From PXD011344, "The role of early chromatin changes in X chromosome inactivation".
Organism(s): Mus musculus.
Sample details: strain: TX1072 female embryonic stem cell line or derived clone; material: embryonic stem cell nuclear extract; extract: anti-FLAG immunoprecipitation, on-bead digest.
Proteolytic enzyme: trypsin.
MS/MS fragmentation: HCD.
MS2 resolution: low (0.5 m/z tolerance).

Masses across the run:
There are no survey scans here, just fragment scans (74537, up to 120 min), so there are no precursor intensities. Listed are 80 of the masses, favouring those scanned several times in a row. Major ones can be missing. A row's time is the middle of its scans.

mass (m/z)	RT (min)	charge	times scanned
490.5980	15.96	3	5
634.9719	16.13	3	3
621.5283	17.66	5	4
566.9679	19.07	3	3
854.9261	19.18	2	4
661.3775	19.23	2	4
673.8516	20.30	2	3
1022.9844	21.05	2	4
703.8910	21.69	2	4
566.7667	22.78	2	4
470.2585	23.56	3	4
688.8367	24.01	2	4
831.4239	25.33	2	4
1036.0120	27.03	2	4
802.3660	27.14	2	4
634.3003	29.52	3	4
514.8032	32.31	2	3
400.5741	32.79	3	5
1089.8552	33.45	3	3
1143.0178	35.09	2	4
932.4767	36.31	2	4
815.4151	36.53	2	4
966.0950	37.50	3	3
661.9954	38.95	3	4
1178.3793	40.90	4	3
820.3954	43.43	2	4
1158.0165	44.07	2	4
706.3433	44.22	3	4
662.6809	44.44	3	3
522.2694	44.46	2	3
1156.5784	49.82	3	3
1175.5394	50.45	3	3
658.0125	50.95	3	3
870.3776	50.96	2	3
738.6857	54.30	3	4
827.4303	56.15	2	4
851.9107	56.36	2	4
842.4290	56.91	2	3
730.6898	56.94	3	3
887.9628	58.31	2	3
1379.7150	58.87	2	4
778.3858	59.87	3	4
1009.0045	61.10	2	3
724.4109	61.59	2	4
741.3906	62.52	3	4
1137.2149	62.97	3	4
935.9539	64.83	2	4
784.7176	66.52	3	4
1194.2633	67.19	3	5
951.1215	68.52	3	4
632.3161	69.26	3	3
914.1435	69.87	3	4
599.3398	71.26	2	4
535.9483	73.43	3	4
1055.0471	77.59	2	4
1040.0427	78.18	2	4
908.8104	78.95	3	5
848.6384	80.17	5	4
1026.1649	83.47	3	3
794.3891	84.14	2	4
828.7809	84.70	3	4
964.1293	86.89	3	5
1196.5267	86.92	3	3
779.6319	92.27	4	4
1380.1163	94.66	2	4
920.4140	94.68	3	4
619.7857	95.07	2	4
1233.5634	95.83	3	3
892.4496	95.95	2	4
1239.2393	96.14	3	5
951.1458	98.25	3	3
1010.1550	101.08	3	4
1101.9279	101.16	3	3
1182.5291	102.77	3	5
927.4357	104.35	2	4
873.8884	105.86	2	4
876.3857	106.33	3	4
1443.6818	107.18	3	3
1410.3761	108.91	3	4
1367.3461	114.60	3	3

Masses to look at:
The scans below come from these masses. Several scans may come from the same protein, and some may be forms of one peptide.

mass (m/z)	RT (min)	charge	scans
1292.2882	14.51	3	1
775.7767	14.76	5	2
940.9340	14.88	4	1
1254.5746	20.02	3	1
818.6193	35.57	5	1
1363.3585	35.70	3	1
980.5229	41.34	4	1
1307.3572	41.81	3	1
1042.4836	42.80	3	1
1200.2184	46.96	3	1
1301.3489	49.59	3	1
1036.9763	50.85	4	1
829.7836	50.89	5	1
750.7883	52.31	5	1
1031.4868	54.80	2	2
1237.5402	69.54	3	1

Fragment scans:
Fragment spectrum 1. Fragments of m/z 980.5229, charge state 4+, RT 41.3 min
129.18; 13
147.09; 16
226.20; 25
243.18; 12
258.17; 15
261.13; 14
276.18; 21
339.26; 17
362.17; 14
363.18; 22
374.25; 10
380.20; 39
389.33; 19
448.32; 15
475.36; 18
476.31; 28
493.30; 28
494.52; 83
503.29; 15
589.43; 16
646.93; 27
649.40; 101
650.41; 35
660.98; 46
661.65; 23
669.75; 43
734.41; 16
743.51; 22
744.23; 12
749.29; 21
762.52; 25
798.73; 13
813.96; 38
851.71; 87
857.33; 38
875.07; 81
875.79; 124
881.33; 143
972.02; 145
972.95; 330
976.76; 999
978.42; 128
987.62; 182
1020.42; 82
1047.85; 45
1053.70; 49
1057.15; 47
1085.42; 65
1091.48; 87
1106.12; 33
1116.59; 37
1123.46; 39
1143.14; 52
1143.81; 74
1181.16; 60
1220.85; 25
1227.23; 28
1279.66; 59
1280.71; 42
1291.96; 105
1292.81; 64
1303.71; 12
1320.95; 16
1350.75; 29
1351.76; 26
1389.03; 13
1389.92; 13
Proposed peptide: QNHILKQPALGHPGQRPDKEPNLAYEPQLPYIEK [90%]
From: Tight junction protein 1 (Tjp1, P39447)
Peak annotations: b2-NH3 226.20, b2 243.18, y2 276.18, b3-NH3 363.18, b3 380.20, b4-NH3 476.31, b4 493.30, y8(2+) 494.52, y5 649.40, y5 iso1 650.41, y6 762.52, b24-H2O(3+) 875.07, b26(3+) 978.42, y8 987.62, y9 1116.59, y30(3+) 1143.14, b10 1143.81, y10 1279.66, y10 iso1 1280.71, y22(2+) 1291.96, y11 1350.75, y11 iso1 1351.76

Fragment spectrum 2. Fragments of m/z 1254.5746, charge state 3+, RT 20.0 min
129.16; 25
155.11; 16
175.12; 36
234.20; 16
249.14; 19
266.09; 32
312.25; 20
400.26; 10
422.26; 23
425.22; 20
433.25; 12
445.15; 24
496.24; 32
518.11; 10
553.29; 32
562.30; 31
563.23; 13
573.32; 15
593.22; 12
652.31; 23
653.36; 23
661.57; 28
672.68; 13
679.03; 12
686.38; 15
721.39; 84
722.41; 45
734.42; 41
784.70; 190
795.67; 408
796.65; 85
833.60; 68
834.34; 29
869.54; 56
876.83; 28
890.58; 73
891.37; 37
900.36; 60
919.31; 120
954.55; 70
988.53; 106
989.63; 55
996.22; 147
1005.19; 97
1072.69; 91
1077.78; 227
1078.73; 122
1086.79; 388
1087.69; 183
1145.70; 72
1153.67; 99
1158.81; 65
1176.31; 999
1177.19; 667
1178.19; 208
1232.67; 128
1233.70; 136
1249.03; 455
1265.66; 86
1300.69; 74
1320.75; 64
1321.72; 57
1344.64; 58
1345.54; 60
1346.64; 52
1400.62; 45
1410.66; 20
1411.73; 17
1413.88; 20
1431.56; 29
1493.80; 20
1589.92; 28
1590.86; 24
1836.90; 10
Proposed peptide: SSEPVREDSSGMHHENQ[+0.9840]TYPPYSPQAQPQAIHR [15%]; or SSEPVREDSSGMHHEN[+0.9840]QTYPPYSPQAQPQAIHR [15%]
The site of the modification is ambiguous.
From: Tight junction protein 1 (Tjp1, P39447), if the peptide is right
Peak annotations (first sequence): y2 312.25, y4 496.24, y6 721.39, y6 iso1 722.41, y14(2+) 795.67, b15(2+) 833.60, y21(3+) 834.34, b16(2+) 890.58, b8 900.36, y16-NH3(2+) 919.31, b18(2+) 1005.19, b19-H2O(2+) 1077.78, b19(2+) 1086.79, y10 1145.70, y30(3+) 1153.67, y11 1232.67, prec-H2O(3+) 1249.03, b22(2+) 1265.66, y23(2+) 1344.64, y25(2+) 1431.56, y14 1589.92, y14 iso1 1590.86

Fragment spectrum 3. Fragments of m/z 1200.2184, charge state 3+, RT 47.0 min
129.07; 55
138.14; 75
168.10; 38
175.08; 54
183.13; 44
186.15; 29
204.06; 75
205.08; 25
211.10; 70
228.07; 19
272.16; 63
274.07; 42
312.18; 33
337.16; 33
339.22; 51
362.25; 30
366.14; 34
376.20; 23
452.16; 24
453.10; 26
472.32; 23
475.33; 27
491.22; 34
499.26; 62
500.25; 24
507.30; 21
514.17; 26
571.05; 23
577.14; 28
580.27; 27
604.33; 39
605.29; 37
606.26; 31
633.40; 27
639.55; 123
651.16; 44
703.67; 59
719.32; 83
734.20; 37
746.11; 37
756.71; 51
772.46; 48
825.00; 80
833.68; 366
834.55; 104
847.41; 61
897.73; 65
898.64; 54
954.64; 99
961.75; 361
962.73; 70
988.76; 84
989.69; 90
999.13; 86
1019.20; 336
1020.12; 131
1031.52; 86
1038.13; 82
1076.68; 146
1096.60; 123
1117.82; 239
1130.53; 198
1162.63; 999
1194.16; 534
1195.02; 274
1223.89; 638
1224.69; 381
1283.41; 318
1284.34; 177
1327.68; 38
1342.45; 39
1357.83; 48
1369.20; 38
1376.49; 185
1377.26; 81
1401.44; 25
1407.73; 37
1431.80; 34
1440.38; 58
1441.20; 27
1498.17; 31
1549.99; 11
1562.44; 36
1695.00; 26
Proposed peptide: IPTYEDQWSYYDDKQPYQPRPFENQHPR with an M+1 precursor [30%]; or IPTYEDQWSYYDDKQPYQ[+0.9840]PRPFENQHPR [25%]; or IPTYEDQWSYYDDKQ[+0.9840]PYQPRPFENQHPR [15%]
From: Tight junction protein 1 (Tjp1, P39447), if the peptide is right
Peak annotations (first sequence): y1 175.08, a2 183.13, b2 211.10, y2 272.16, b3 312.18, b4 475.33, b5 604.33, y10(2+) 639.55, b6 719.32, y13(2+) 833.68, b7 847.41, y14(2+) 897.73, y22-H2O(3+) 954.64, y15(2+) 961.75, y23(3+) 999.13, y16(2+) 1019.20, y17(2+) 1076.68, y25(3+) or b17(2+) 1096.60, y27(3+) or y9-H2O 1162.63, prec-H2O(3+) 1194.16, y20(2+) or b10 1283.41, y21(2+) 1376.49, y22(2+) 1440.38, y24(2+) 1562.44

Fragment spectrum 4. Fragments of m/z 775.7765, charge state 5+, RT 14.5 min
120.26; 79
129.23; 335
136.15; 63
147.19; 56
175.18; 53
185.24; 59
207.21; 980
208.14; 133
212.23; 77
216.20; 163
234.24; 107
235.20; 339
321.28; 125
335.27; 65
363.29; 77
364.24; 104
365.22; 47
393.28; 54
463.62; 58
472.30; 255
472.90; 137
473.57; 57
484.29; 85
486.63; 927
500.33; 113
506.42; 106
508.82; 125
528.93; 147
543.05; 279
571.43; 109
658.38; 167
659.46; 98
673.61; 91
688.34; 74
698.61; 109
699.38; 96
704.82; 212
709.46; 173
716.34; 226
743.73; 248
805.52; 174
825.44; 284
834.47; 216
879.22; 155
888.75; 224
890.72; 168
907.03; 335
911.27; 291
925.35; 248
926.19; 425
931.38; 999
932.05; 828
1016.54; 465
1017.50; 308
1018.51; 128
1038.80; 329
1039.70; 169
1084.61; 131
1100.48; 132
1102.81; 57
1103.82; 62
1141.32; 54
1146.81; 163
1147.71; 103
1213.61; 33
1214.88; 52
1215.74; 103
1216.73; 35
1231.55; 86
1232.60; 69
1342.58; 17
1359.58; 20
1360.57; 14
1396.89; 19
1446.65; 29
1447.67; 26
Proposed peptide: SFESKPSAHLPAGHHSEPAKPVHSQSQPNFSSYSSK [99%]
From: Tight junction protein 1 (Tjp1, P39447)
Peak annotations: imm F 120.26, y1-H2O 129.23, imm Y 136.15, y1 147.19, a2 207.21, y2-H2O 216.20, y2 234.24, b2 235.20, y3 321.28, b3 364.24, y4 484.29, b9(2+) 486.63, y9(2+) 508.82, b10(2+) 543.05, y5 571.43, y6 658.38, y7 805.52, b8 834.47, y16(2+) 890.72, b26(3+) 911.27, y26(3+) 931.38, y9 1016.54, y9 iso1 1017.50, y19(2+) 1038.80, b10 1084.61, y21(2+) or b22(2+) 1146.81, y11-H2O 1213.61, y11 1231.55, y11 iso1 1232.60, y12 1359.58, y12 iso1 1360.57

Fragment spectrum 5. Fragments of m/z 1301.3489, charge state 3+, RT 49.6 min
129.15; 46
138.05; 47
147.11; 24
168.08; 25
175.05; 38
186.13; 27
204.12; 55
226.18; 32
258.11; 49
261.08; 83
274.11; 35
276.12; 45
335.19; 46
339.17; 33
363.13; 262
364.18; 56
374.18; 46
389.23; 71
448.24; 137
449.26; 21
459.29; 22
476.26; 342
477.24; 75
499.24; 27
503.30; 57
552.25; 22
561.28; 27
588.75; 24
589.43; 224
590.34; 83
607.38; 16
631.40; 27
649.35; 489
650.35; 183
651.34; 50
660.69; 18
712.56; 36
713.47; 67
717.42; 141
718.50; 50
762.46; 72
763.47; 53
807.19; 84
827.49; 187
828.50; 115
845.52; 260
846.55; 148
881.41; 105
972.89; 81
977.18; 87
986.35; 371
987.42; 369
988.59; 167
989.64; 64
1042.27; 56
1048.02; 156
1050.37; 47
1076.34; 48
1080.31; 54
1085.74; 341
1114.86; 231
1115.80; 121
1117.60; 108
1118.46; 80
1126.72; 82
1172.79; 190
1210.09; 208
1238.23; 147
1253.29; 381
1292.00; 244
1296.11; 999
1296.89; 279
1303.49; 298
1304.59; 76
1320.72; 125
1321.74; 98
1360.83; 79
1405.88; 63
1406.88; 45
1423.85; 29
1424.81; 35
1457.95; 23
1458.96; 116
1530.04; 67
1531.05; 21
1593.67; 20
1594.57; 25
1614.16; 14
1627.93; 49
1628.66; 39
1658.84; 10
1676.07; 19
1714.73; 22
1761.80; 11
Relative to scan 1, this peptide measures about 17.04 Da lighter. Shared peaks include scan 1's y2, y5, y6 and y22(2+). Moved by the same mass, divided by the ion's charge: that scan's b2 to 226.18, b3 to 363.13, b4 to 476.26, b10 to 1126.72, b26(3+) to 972.89.
Proposed peptide: [-17.0265]-QNHILKQPALGHPGQRPDKEPNLAYEPQLPYIEK [99%]
From: Tight junction protein 1 (Tjp1, P39447)
Peak annotations: y1-H2O 129.15, y1 147.11, b2 226.18, y2-H2O 258.11, y2 276.12, a3 335.19, b3 363.13, b3 iso1 364.18, y3 389.23, a4 448.24, b4-NH3 459.29, b4 476.26, b4 iso1 477.24, y4 552.25, a5 561.28, b5 589.43, b5 iso1 590.34, y5-H2O 631.40, y5 649.35, y5 iso1 650.35, b6 717.42, b6 iso1 718.50, y6 762.46, b7-H2O 827.49, b7-H2O iso1 828.50, b7 845.52, b7 iso1 846.55, b26(3+) 972.89, b18-H2O(2+) 977.18, b18(2+) 986.35, b19(2+) 1050.37, b20(2+) 1114.86, b30(3+) 1117.60, b10 1126.72, y22(2+) 1292.00, b12 1320.72, b12 iso1 1321.74

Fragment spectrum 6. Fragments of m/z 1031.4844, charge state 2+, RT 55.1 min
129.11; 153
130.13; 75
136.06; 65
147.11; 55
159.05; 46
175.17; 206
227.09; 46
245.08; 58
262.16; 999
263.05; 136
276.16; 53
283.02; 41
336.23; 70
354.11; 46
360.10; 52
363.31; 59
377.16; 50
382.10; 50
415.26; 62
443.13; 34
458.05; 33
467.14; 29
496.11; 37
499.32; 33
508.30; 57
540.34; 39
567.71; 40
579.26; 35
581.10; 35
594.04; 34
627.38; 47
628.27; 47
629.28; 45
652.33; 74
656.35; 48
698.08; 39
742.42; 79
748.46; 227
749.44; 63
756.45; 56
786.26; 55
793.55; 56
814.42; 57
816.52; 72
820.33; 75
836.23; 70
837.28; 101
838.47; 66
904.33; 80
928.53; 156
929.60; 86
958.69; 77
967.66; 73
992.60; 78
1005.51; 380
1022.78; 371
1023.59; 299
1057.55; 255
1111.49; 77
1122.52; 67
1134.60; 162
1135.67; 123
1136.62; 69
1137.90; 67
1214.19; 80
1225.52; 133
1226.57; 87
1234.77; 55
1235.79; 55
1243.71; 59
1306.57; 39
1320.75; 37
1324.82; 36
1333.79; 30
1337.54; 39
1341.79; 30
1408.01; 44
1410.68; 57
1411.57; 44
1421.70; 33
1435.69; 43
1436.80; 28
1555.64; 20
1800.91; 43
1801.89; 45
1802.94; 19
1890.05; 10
Proposed peptide: GYFQRFEEPAPLSYDSR [99%]
From: Tight junction protein 1 (Tjp1, P39447)
Peak annotations: imm Y 136.06, y1 175.17, y2-NH3 245.08, y2 262.16, y3-NH3 360.10, y3 377.16, b4 496.11, y4 540.34, y5 627.38, b5 652.33, y7-NH3 820.33, y7 837.28, y7 iso1 838.47, b7 928.53, b7 iso1 929.60, y9 1005.51, prec-H2O(2+) 1022.78, b8 1057.55, y10 1134.60, y10 iso1 1135.67, b10 1225.52, b10 iso1 1226.57, y12 1410.68, y12 iso1 1411.57, b12 1435.69, b12 iso1 1436.80, b15 1800.91, b15 iso1 1801.89

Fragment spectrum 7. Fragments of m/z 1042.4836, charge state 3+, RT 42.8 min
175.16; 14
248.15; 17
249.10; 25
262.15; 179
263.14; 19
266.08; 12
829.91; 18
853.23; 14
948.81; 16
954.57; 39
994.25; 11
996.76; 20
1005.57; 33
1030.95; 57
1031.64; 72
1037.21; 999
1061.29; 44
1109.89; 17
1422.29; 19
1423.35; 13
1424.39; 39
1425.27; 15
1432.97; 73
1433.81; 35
Against scan 6, this peptide measures about 1063.47 Da heavier. The peaks in common include scan 6's y1, y2 and y9.
Proposed peptide: QHPEEASERGYFQRFEEPAPLSYDSR [90%]
From: Tight junction protein 1 (Tjp1, P39447)
Peak annotations: y1 175.16, b2-NH3 249.10, y2 262.15, b2 266.08, y24(3+) 954.57, b16(2+) 996.76, y9 1005.57, y17(2+) 1031.64, b17(2+) 1061.29, b24(2+) 1432.97

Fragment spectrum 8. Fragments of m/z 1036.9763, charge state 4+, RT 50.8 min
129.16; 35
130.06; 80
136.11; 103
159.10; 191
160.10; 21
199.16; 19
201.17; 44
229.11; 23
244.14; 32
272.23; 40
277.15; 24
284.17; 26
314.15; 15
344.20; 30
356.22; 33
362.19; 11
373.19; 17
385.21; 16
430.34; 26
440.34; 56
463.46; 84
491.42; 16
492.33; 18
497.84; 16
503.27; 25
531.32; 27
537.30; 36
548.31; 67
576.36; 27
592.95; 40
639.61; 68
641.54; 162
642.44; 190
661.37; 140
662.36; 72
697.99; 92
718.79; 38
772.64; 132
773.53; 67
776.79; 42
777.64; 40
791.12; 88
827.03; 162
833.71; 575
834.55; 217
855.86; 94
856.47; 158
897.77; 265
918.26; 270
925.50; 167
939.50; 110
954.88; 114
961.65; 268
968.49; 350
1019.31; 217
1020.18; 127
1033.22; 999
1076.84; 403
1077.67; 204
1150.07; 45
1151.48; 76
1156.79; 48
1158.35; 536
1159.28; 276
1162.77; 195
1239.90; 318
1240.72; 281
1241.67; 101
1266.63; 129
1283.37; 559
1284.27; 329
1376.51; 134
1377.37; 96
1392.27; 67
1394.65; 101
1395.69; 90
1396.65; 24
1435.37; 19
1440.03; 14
Proposed peptide: FEDRIPTYEDQWSYYDDKQPYQPRPFENQHPR [99%]
From: Tight junction protein 1 (Tjp1, P39447)
Peak annotations: imm Y 136.11, imm W 159.10, y2 272.23, b2 277.15, b7(2+) 430.34, b4-NH3 531.32, y4 537.30, b4 548.31, b9(2+) 576.36, y10(2+) 639.61, b5 661.37, b5 iso1 662.36, b11(2+) 697.99, y18(3+) 772.64, b12(2+) 791.12, y19(3+) 827.03, y13(2+) 833.71, y20(3+) 855.86, y14(2+) 897.77, y15(2+) 961.65, y16(2+) 1019.31, y17(2+) 1076.84, b9 1151.48, y18(2+) 1158.35, y19(2+) 1239.90, b10 1266.63, y20(2+) 1283.37, b11-H2O or y21(2+) 1376.51, b11 1394.65, b11 iso1 1395.69

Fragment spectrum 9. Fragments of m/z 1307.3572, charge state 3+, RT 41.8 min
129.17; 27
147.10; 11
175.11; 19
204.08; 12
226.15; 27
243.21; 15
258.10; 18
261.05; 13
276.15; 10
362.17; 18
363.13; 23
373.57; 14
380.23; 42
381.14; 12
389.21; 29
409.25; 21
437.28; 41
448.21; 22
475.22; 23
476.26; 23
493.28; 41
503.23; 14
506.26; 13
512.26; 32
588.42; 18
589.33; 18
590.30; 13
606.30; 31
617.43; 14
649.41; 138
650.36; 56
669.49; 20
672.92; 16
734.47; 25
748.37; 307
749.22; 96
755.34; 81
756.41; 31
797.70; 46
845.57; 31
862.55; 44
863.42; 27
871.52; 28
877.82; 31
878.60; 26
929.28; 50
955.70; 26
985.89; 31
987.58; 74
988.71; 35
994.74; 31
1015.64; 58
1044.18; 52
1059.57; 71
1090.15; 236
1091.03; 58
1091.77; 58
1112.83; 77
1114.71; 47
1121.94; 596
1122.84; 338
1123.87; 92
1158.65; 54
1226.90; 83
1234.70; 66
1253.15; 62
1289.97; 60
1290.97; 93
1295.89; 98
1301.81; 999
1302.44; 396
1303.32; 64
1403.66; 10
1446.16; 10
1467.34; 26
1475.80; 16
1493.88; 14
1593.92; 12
Proposed peptide: QNHILKQPALGHPGQRPDKEPN[+0.9840]LAYEPQLPYIEK [35%]; or QNHILKQPALGHPGQRPDKEPNLAYEPQLPYIEK with an M+1 precursor [15%]; or QNHILKQPALGHPGQ[+0.9840]RPDKEPNLAYEPQLPYIEK [15%]; or QNHILKQ[+0.9840]PALGHPGQRPDKEPNLAYEPQLPYIEK [5%]
From: Tight junction protein 1 (Tjp1, P39447), if the peptide is right
Peak annotations (first sequence): y1-H2O 129.17, b2-NH3 226.15, b3-NH3 363.13, b3 380.23, b3 iso1 381.14, y3 389.21, b4-H2O 475.22, b4-NH3 476.26, b4 493.28, b5 606.30, y5 649.41, y5 iso1 650.36, b6 734.47, b7-NH3 845.57, b7 862.55, b7 iso1 863.42, y8 987.58, y8 iso1 988.71, b18(2+) 994.74, y17-H2O(2+) 1015.64, y32(3+) 1226.90, y21-H2O(2+) 1234.70, b26(2+) 1467.34

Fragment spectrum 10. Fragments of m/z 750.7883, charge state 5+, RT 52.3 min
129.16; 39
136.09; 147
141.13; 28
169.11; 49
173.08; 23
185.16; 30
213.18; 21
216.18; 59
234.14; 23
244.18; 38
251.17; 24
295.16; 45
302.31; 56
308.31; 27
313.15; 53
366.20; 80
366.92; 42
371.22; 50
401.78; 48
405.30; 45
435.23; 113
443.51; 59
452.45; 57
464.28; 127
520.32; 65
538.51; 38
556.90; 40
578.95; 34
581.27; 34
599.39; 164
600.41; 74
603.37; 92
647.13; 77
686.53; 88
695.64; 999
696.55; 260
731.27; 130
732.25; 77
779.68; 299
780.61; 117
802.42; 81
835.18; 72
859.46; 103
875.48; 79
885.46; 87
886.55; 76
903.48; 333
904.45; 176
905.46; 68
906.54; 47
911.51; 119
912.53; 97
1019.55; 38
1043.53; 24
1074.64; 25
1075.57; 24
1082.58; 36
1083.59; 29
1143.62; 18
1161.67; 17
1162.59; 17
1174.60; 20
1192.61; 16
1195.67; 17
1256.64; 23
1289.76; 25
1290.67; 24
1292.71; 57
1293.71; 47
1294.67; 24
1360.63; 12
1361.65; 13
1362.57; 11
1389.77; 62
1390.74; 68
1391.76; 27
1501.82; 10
Proposed peptide: RYDPAQATPPPPPLPSQYSQPAPPLSSSSLHIHSK with an M+1 precursor [90%]
From: Tight junction protein 1 (Tjp1, P39447)
Peak annotations: imm Y 136.09, y2-H2O 216.18, y2 234.14, b6(2+) 366.20, y3 371.22, b7(2+) 401.78, b3 435.23, b5 603.37, y13(2+) 695.64, b6 or y14(2+) 731.27, y15(2+) 779.68, b7 802.42, a8 875.48, b8-H2O 885.46, b8 903.48, b8 iso1 904.45, y26-H2O(3+) or y26-NH3(3+) 911.51, y10 1082.58, y10 iso1 1083.59, y11 1195.67, y12 1292.71, y12 iso1 1293.71, y13 1389.77, y13 iso1 1390.74, b14 1501.82

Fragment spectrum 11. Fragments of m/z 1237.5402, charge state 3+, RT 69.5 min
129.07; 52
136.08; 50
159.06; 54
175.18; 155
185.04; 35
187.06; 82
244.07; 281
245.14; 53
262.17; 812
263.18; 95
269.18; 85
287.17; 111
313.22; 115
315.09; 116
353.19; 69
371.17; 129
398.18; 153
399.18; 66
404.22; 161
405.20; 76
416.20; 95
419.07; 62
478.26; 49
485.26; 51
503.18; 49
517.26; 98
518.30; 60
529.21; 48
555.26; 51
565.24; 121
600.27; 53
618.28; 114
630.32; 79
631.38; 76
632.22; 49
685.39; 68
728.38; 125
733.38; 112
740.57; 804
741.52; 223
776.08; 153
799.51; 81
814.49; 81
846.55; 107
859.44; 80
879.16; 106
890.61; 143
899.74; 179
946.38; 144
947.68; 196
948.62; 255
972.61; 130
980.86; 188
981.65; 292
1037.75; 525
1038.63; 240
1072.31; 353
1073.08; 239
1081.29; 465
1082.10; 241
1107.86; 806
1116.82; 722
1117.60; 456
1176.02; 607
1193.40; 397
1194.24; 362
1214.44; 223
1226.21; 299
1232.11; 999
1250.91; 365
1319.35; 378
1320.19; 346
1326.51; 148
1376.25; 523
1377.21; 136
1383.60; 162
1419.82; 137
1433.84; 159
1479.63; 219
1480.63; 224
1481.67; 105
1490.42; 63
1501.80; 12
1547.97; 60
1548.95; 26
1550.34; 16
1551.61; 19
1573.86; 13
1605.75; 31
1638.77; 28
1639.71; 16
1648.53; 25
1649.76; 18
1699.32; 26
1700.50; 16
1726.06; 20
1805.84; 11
Proposed peptide: ADGATSDDLDLHDDRLSYLSAPGSEYSMYSTDSR [99%]
From: Tight junction protein 1 (Tjp1, P39447)
Peak annotations: imm Y 136.08, a2 159.06, y1 175.18, b2 187.06, b3 244.07, y2 262.17, a4 287.17, b4 315.09, b5-H2O 398.18, b5 416.20, y4 478.26, b6-H2O 485.26, b6 503.18, y9(2+) 555.26, y5 565.24, b7 618.28, y6 728.38, b8 733.38, y13(2+) 740.57, y14(2+) 776.08, b15(2+) 799.51, b9 846.55, y7 859.44, b17-H2O(2+) 890.61, b17(2+) 899.74, y8 946.38, y17-H2O(2+) 948.62, b18(2+) 980.86, b19(2+) 1037.75, b20(2+) 1081.29, b21(2+) 1116.82, y32(3+) 1176.02, y21(2+) or b23(2+) 1193.40, y22(2+) 1250.91, y23(2+) 1319.35, b13 1326.51, b26(2+) 1383.60, y13 1479.63, y26-H2O(2+) 1480.63, y29(2+) 1648.53

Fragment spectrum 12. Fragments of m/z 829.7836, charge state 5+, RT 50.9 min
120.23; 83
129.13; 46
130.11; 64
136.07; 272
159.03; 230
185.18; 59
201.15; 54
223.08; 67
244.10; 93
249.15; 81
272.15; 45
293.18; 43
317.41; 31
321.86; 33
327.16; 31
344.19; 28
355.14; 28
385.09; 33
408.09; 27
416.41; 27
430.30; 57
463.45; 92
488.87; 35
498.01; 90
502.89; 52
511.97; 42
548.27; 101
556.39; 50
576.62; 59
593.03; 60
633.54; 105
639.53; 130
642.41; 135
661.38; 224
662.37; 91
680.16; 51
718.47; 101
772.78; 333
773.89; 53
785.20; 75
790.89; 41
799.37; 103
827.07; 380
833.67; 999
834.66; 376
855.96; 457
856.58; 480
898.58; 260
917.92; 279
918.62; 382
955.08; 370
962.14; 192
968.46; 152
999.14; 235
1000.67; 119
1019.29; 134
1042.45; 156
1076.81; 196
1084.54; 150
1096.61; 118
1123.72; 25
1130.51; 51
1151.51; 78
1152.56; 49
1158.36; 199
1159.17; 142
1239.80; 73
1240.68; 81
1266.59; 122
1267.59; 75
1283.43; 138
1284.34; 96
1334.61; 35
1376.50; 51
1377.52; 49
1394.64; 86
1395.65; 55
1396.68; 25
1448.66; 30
The same neutral mass as scan 8, in a different charge state and at about the same time. Shared peaks include that scan's y16(2+), y17(2+), y18(2+), y18(3+), y19(2+), y19(3+), y20(2+) and y20(3+).
Proposed peptide: FEDRIPTYEDQWSYYDDKQPYQPRPFENQHPR [99%]
From: Tight junction protein 1 (Tjp1, P39447)
Peak annotations: imm F 120.23, imm Y 136.07, imm W 159.03, a2 249.15, y2 272.15, b7(2+) 430.30, b8(2+) 511.97, b4 548.27, y10(2+) 639.53, b5 661.38, b5 iso1 662.37, y18(3+) 772.78, b12(2+) 790.89, y19(3+) 827.07, y13(2+) 833.67, y20(3+) 855.96, y21(3+) 917.92, y23(3+) 999.14, y16(2+) 1019.29, y17(2+) 1076.81, b9 1151.51, b9 iso1 1152.56, y18(2+) 1158.36, y19(2+) 1239.80, b19(2+) 1240.68, b10 1266.59, b10 iso1 1267.59, y20(2+) 1283.43, b11 1394.64, b11 iso1 1395.65

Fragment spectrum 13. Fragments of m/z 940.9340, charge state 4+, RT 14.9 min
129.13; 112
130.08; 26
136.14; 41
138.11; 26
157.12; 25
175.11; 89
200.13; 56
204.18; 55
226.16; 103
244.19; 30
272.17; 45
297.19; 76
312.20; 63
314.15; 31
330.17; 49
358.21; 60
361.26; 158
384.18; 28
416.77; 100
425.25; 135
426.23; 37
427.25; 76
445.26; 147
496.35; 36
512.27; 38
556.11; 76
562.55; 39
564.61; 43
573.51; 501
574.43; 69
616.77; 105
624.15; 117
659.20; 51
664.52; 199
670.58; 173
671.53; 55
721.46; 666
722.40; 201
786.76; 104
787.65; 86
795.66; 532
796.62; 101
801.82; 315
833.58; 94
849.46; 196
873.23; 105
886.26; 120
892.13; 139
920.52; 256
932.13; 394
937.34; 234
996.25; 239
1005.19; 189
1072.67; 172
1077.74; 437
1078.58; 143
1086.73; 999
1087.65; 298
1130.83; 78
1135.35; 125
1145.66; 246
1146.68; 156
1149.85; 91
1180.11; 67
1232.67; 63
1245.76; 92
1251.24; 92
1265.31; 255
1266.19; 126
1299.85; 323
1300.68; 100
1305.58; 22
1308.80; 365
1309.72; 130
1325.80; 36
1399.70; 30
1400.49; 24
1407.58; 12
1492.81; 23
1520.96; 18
Proposed peptide: SSEPVREDSSGMHHENQTYPPYSPQAQPQAIHR [98%]
From: Tight junction protein 1 (Tjp1, P39447)
Peak annotations: imm Y 136.14, y1 or b2 175.11, y2 312.20, y6(2+) 361.26, y3 425.25, y3 iso1 426.23, y4 496.35, y10(2+) 573.51, y11(2+) 616.77, y5 624.15, b18(3+) 670.58, y6 721.46, y6 iso1 722.40, y14(2+) 795.66, b15(2+) 833.58, y7 849.46, y8 920.52, b18(2+) 1005.19, b19-H2O(2+) 1077.74, b19(2+) 1086.73, b20(2+) 1135.35, y10 1145.66, y10 iso1 1146.68, y11 1232.67, b22(2+) 1265.31, b23-H2O(2+) 1299.85, b23(2+) 1308.80, b13 1399.70, y13 1492.81

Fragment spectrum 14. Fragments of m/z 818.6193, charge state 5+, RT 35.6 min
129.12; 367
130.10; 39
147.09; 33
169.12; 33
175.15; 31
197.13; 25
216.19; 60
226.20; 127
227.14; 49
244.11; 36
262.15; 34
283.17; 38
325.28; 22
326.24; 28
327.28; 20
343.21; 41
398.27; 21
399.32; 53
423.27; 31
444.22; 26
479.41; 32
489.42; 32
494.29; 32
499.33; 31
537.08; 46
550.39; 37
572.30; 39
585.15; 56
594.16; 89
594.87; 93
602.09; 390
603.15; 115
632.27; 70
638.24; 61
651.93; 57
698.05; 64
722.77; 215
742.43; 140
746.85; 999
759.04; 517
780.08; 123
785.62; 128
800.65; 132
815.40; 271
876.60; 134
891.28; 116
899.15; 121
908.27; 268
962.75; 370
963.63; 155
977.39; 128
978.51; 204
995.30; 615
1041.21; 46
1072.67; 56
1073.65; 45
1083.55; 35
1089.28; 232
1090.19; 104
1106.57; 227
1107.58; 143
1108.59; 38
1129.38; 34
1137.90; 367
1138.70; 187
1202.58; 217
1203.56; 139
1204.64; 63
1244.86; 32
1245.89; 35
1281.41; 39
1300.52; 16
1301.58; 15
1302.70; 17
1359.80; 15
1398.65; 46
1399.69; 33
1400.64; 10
Proposed peptide: KDVNDTASFKPPEVASKPPGASLAGPKPVPQSQFSEHDK with an M+1 precursor [80%]; or KDVNDTASFKPPEVASKPPGASLAGPKPVPQ[+0.9840]SQFSEHDK [5%]
From: Tight junction protein 1 (Tjp1, P39447)
Peak annotations (first sequence): y1-H2O 129.12, y1 147.09, a2 216.19, b2-H2O 226.20, y2 262.15, b3-H2O 325.28, b3-NH3 326.24, b3 343.21, y3 399.32, y8(2+) 489.42, b5 572.30, y10(2+) or b11(2+) 602.09, b22(3+) 742.43, y22(3+) 759.04, b23(3+) 780.08, b15(2+) 800.65, y16(2+) 876.60, b17-H2O(2+) 899.15, b17(2+) 908.27, y28(3+) 962.75, y8 977.39, b9 978.51, b30(3+) or y29(3+) 995.30, y21(2+) 1089.28, b10 1106.57, b10 iso1 1107.58, y22(2+) 1137.90, y10 1202.58, y12 1398.65, y12 iso1 1399.69

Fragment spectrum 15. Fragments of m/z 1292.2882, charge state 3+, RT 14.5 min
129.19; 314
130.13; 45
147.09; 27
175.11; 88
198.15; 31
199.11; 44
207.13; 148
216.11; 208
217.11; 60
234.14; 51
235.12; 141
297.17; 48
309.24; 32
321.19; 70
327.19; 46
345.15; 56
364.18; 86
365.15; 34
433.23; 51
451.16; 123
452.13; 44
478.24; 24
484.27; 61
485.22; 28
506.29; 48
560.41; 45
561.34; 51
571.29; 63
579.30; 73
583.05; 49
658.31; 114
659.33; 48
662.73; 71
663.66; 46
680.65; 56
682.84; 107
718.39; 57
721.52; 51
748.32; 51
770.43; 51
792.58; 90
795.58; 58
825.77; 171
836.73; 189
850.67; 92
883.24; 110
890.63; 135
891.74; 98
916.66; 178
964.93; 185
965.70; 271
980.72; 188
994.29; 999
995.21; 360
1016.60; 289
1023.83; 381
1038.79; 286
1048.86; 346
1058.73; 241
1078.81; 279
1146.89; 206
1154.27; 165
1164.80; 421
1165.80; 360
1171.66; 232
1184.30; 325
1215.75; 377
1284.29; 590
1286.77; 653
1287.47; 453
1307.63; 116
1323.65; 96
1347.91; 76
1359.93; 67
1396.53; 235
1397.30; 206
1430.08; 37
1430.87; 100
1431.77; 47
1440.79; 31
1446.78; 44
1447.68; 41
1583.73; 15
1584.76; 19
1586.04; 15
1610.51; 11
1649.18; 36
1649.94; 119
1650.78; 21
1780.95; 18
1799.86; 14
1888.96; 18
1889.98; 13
The same neutral mass as scan 4, at another charge and at about the same time. The peaks in common include scan 4's y2, y3, y4, y5, y6, y9, y16(2+) and y19(2+).
Proposed peptide: SFESKPSAHLPAGHHSEPAKPVHSQSQPNFSSYSSK [99%]
From: Tight junction protein 1 (Tjp1, P39447)
Peak annotations: y1-H2O 129.19, y1 147.09, a2 207.13, y2-H2O 216.11, y2 234.14, b2 235.12, y3 321.19, b3 364.18, b4-H2O 433.23, b4 451.16, b4 iso1 452.13, y4 484.27, b5-H2O 561.34, y5 571.29, b5 579.30, y6 658.31, b15(2+) or y14(2+) 792.58, y16(2+) 890.63, y9 1016.60, y19(2+) 1038.79, b20(2+) 1048.86, y21(2+) or b22(2+) 1146.89, y33(3+) 1171.66, y25(2+) 1347.91, y26(2+) 1396.53, b27(2+) 1430.08, y31(2+) 1649.18, b17 1799.86

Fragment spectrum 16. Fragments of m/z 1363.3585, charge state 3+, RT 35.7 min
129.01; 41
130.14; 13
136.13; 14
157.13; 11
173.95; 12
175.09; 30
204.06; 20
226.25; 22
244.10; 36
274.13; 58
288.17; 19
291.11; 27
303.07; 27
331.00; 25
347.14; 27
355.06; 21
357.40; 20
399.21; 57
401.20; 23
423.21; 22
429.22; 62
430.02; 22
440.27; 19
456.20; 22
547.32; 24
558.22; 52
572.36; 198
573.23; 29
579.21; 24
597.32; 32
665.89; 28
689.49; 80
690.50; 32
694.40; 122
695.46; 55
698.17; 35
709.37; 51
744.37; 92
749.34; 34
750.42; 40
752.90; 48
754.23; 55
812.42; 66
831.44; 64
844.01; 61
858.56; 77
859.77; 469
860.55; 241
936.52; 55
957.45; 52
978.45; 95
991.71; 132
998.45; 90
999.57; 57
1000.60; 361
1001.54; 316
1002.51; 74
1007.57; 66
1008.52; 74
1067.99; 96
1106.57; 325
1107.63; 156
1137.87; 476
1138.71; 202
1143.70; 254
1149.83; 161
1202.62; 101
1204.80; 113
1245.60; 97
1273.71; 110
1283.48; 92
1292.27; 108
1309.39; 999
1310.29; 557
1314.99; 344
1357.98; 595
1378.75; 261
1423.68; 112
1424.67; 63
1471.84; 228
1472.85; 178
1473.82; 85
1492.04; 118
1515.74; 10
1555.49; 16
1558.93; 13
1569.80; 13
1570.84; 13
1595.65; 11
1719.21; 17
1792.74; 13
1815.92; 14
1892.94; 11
Proposed peptide: KDVNDTASFKPPEVASKPPGASLAGPKPVPQSQFSEHDK [90%]
From: Tight junction protein 1 (Tjp1, P39447)
Peak annotations: y1-H2O 129.01, b2-H2O 226.25, y3 399.21, a4 429.22, b5 572.36, b5 iso1 573.23, y5-H2O 597.32, y20(3+) 694.40, b7 744.37, y14(2+) 812.42, b8 831.44, b16(2+) 844.01, b9 978.45, b10 1106.57, b10 iso1 1107.63, y22(2+) 1137.87, y10 1202.62, b24(2+) 1204.80, y24(2+) 1245.60, b12-NH3 or y11-H2O 1283.48, b38(3+) 1314.99, y29(2+) 1492.04

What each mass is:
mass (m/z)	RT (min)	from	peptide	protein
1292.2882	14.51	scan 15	SFESKPSAHLPAGHHSEPAKPVHSQSQPNFSSYSSK	Tjp1
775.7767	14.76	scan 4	SFESKPSAHLPAGHHSEPAKPVHSQSQPNFSSYSSK	Tjp1
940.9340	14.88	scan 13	SSEPVREDSSGMHHENQTYPPYSPQAQPQAIHR	Tjp1
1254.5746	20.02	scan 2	SSEPVREDSSGMHHENQ[+0.9840]TYPPYSPQAQPQAIHR (only a guess)	Tjp1, if the peptide is right
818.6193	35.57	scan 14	KDVNDTASFKPPEVASKPPGASLAGPKPVPQSQFSEHDK with an M+1 precursor (modification uncertain)	Tjp1
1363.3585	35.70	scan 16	KDVNDTASFKPPEVASKPPGASLAGPKPVPQSQFSEHDK	Tjp1
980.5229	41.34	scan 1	QNHILKQPALGHPGQRPDKEPNLAYEPQLPYIEK	Tjp1
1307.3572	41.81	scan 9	QNHILKQPALGHPGQRPDKEPN[+0.9840]LAYEPQLPYIEK (only a guess)	Tjp1, if the peptide is right
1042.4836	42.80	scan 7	QHPEEASERGYFQRFEEPAPLSYDSR	Tjp1
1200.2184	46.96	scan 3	IPTYEDQWSYYDDKQPYQPRPFENQHPR with an M+1 precursor (only a guess)	Tjp1, if the peptide is right
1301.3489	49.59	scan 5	[-17.0265]-QNHILKQPALGHPGQRPDKEPNLAYEPQLPYIEK	Tjp1
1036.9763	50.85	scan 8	FEDRIPTYEDQWSYYDDKQPYQPRPFENQHPR	Tjp1
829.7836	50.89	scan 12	FEDRIPTYEDQWSYYDDKQPYQPRPFENQHPR	Tjp1
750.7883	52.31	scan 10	RYDPAQATPPPPPLPSQYSQPAPPLSSSSLHIHSK with an M+1 precursor	Tjp1
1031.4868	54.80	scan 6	GYFQRFEEPAPLSYDSR	Tjp1
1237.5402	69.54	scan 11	ADGATSDDLDLHDDRLSYLSAPGSEYSMYSTDSR	Tjp1

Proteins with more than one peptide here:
- Scans 1, 4, 5, 6, 7, 8, 10, 11, 12, 13, 14, 15 and 16: 9 peptides of Tight junction protein 1 (Tjp1, P39447). These scans cover residues 805-838, 877-909, 1015-1048, 1080-1111, 1117-1142, 1282-1320, 1365-1400 and 1416-1450 of its 1745 residues. Scans 2, 3 and 9 may belong here too.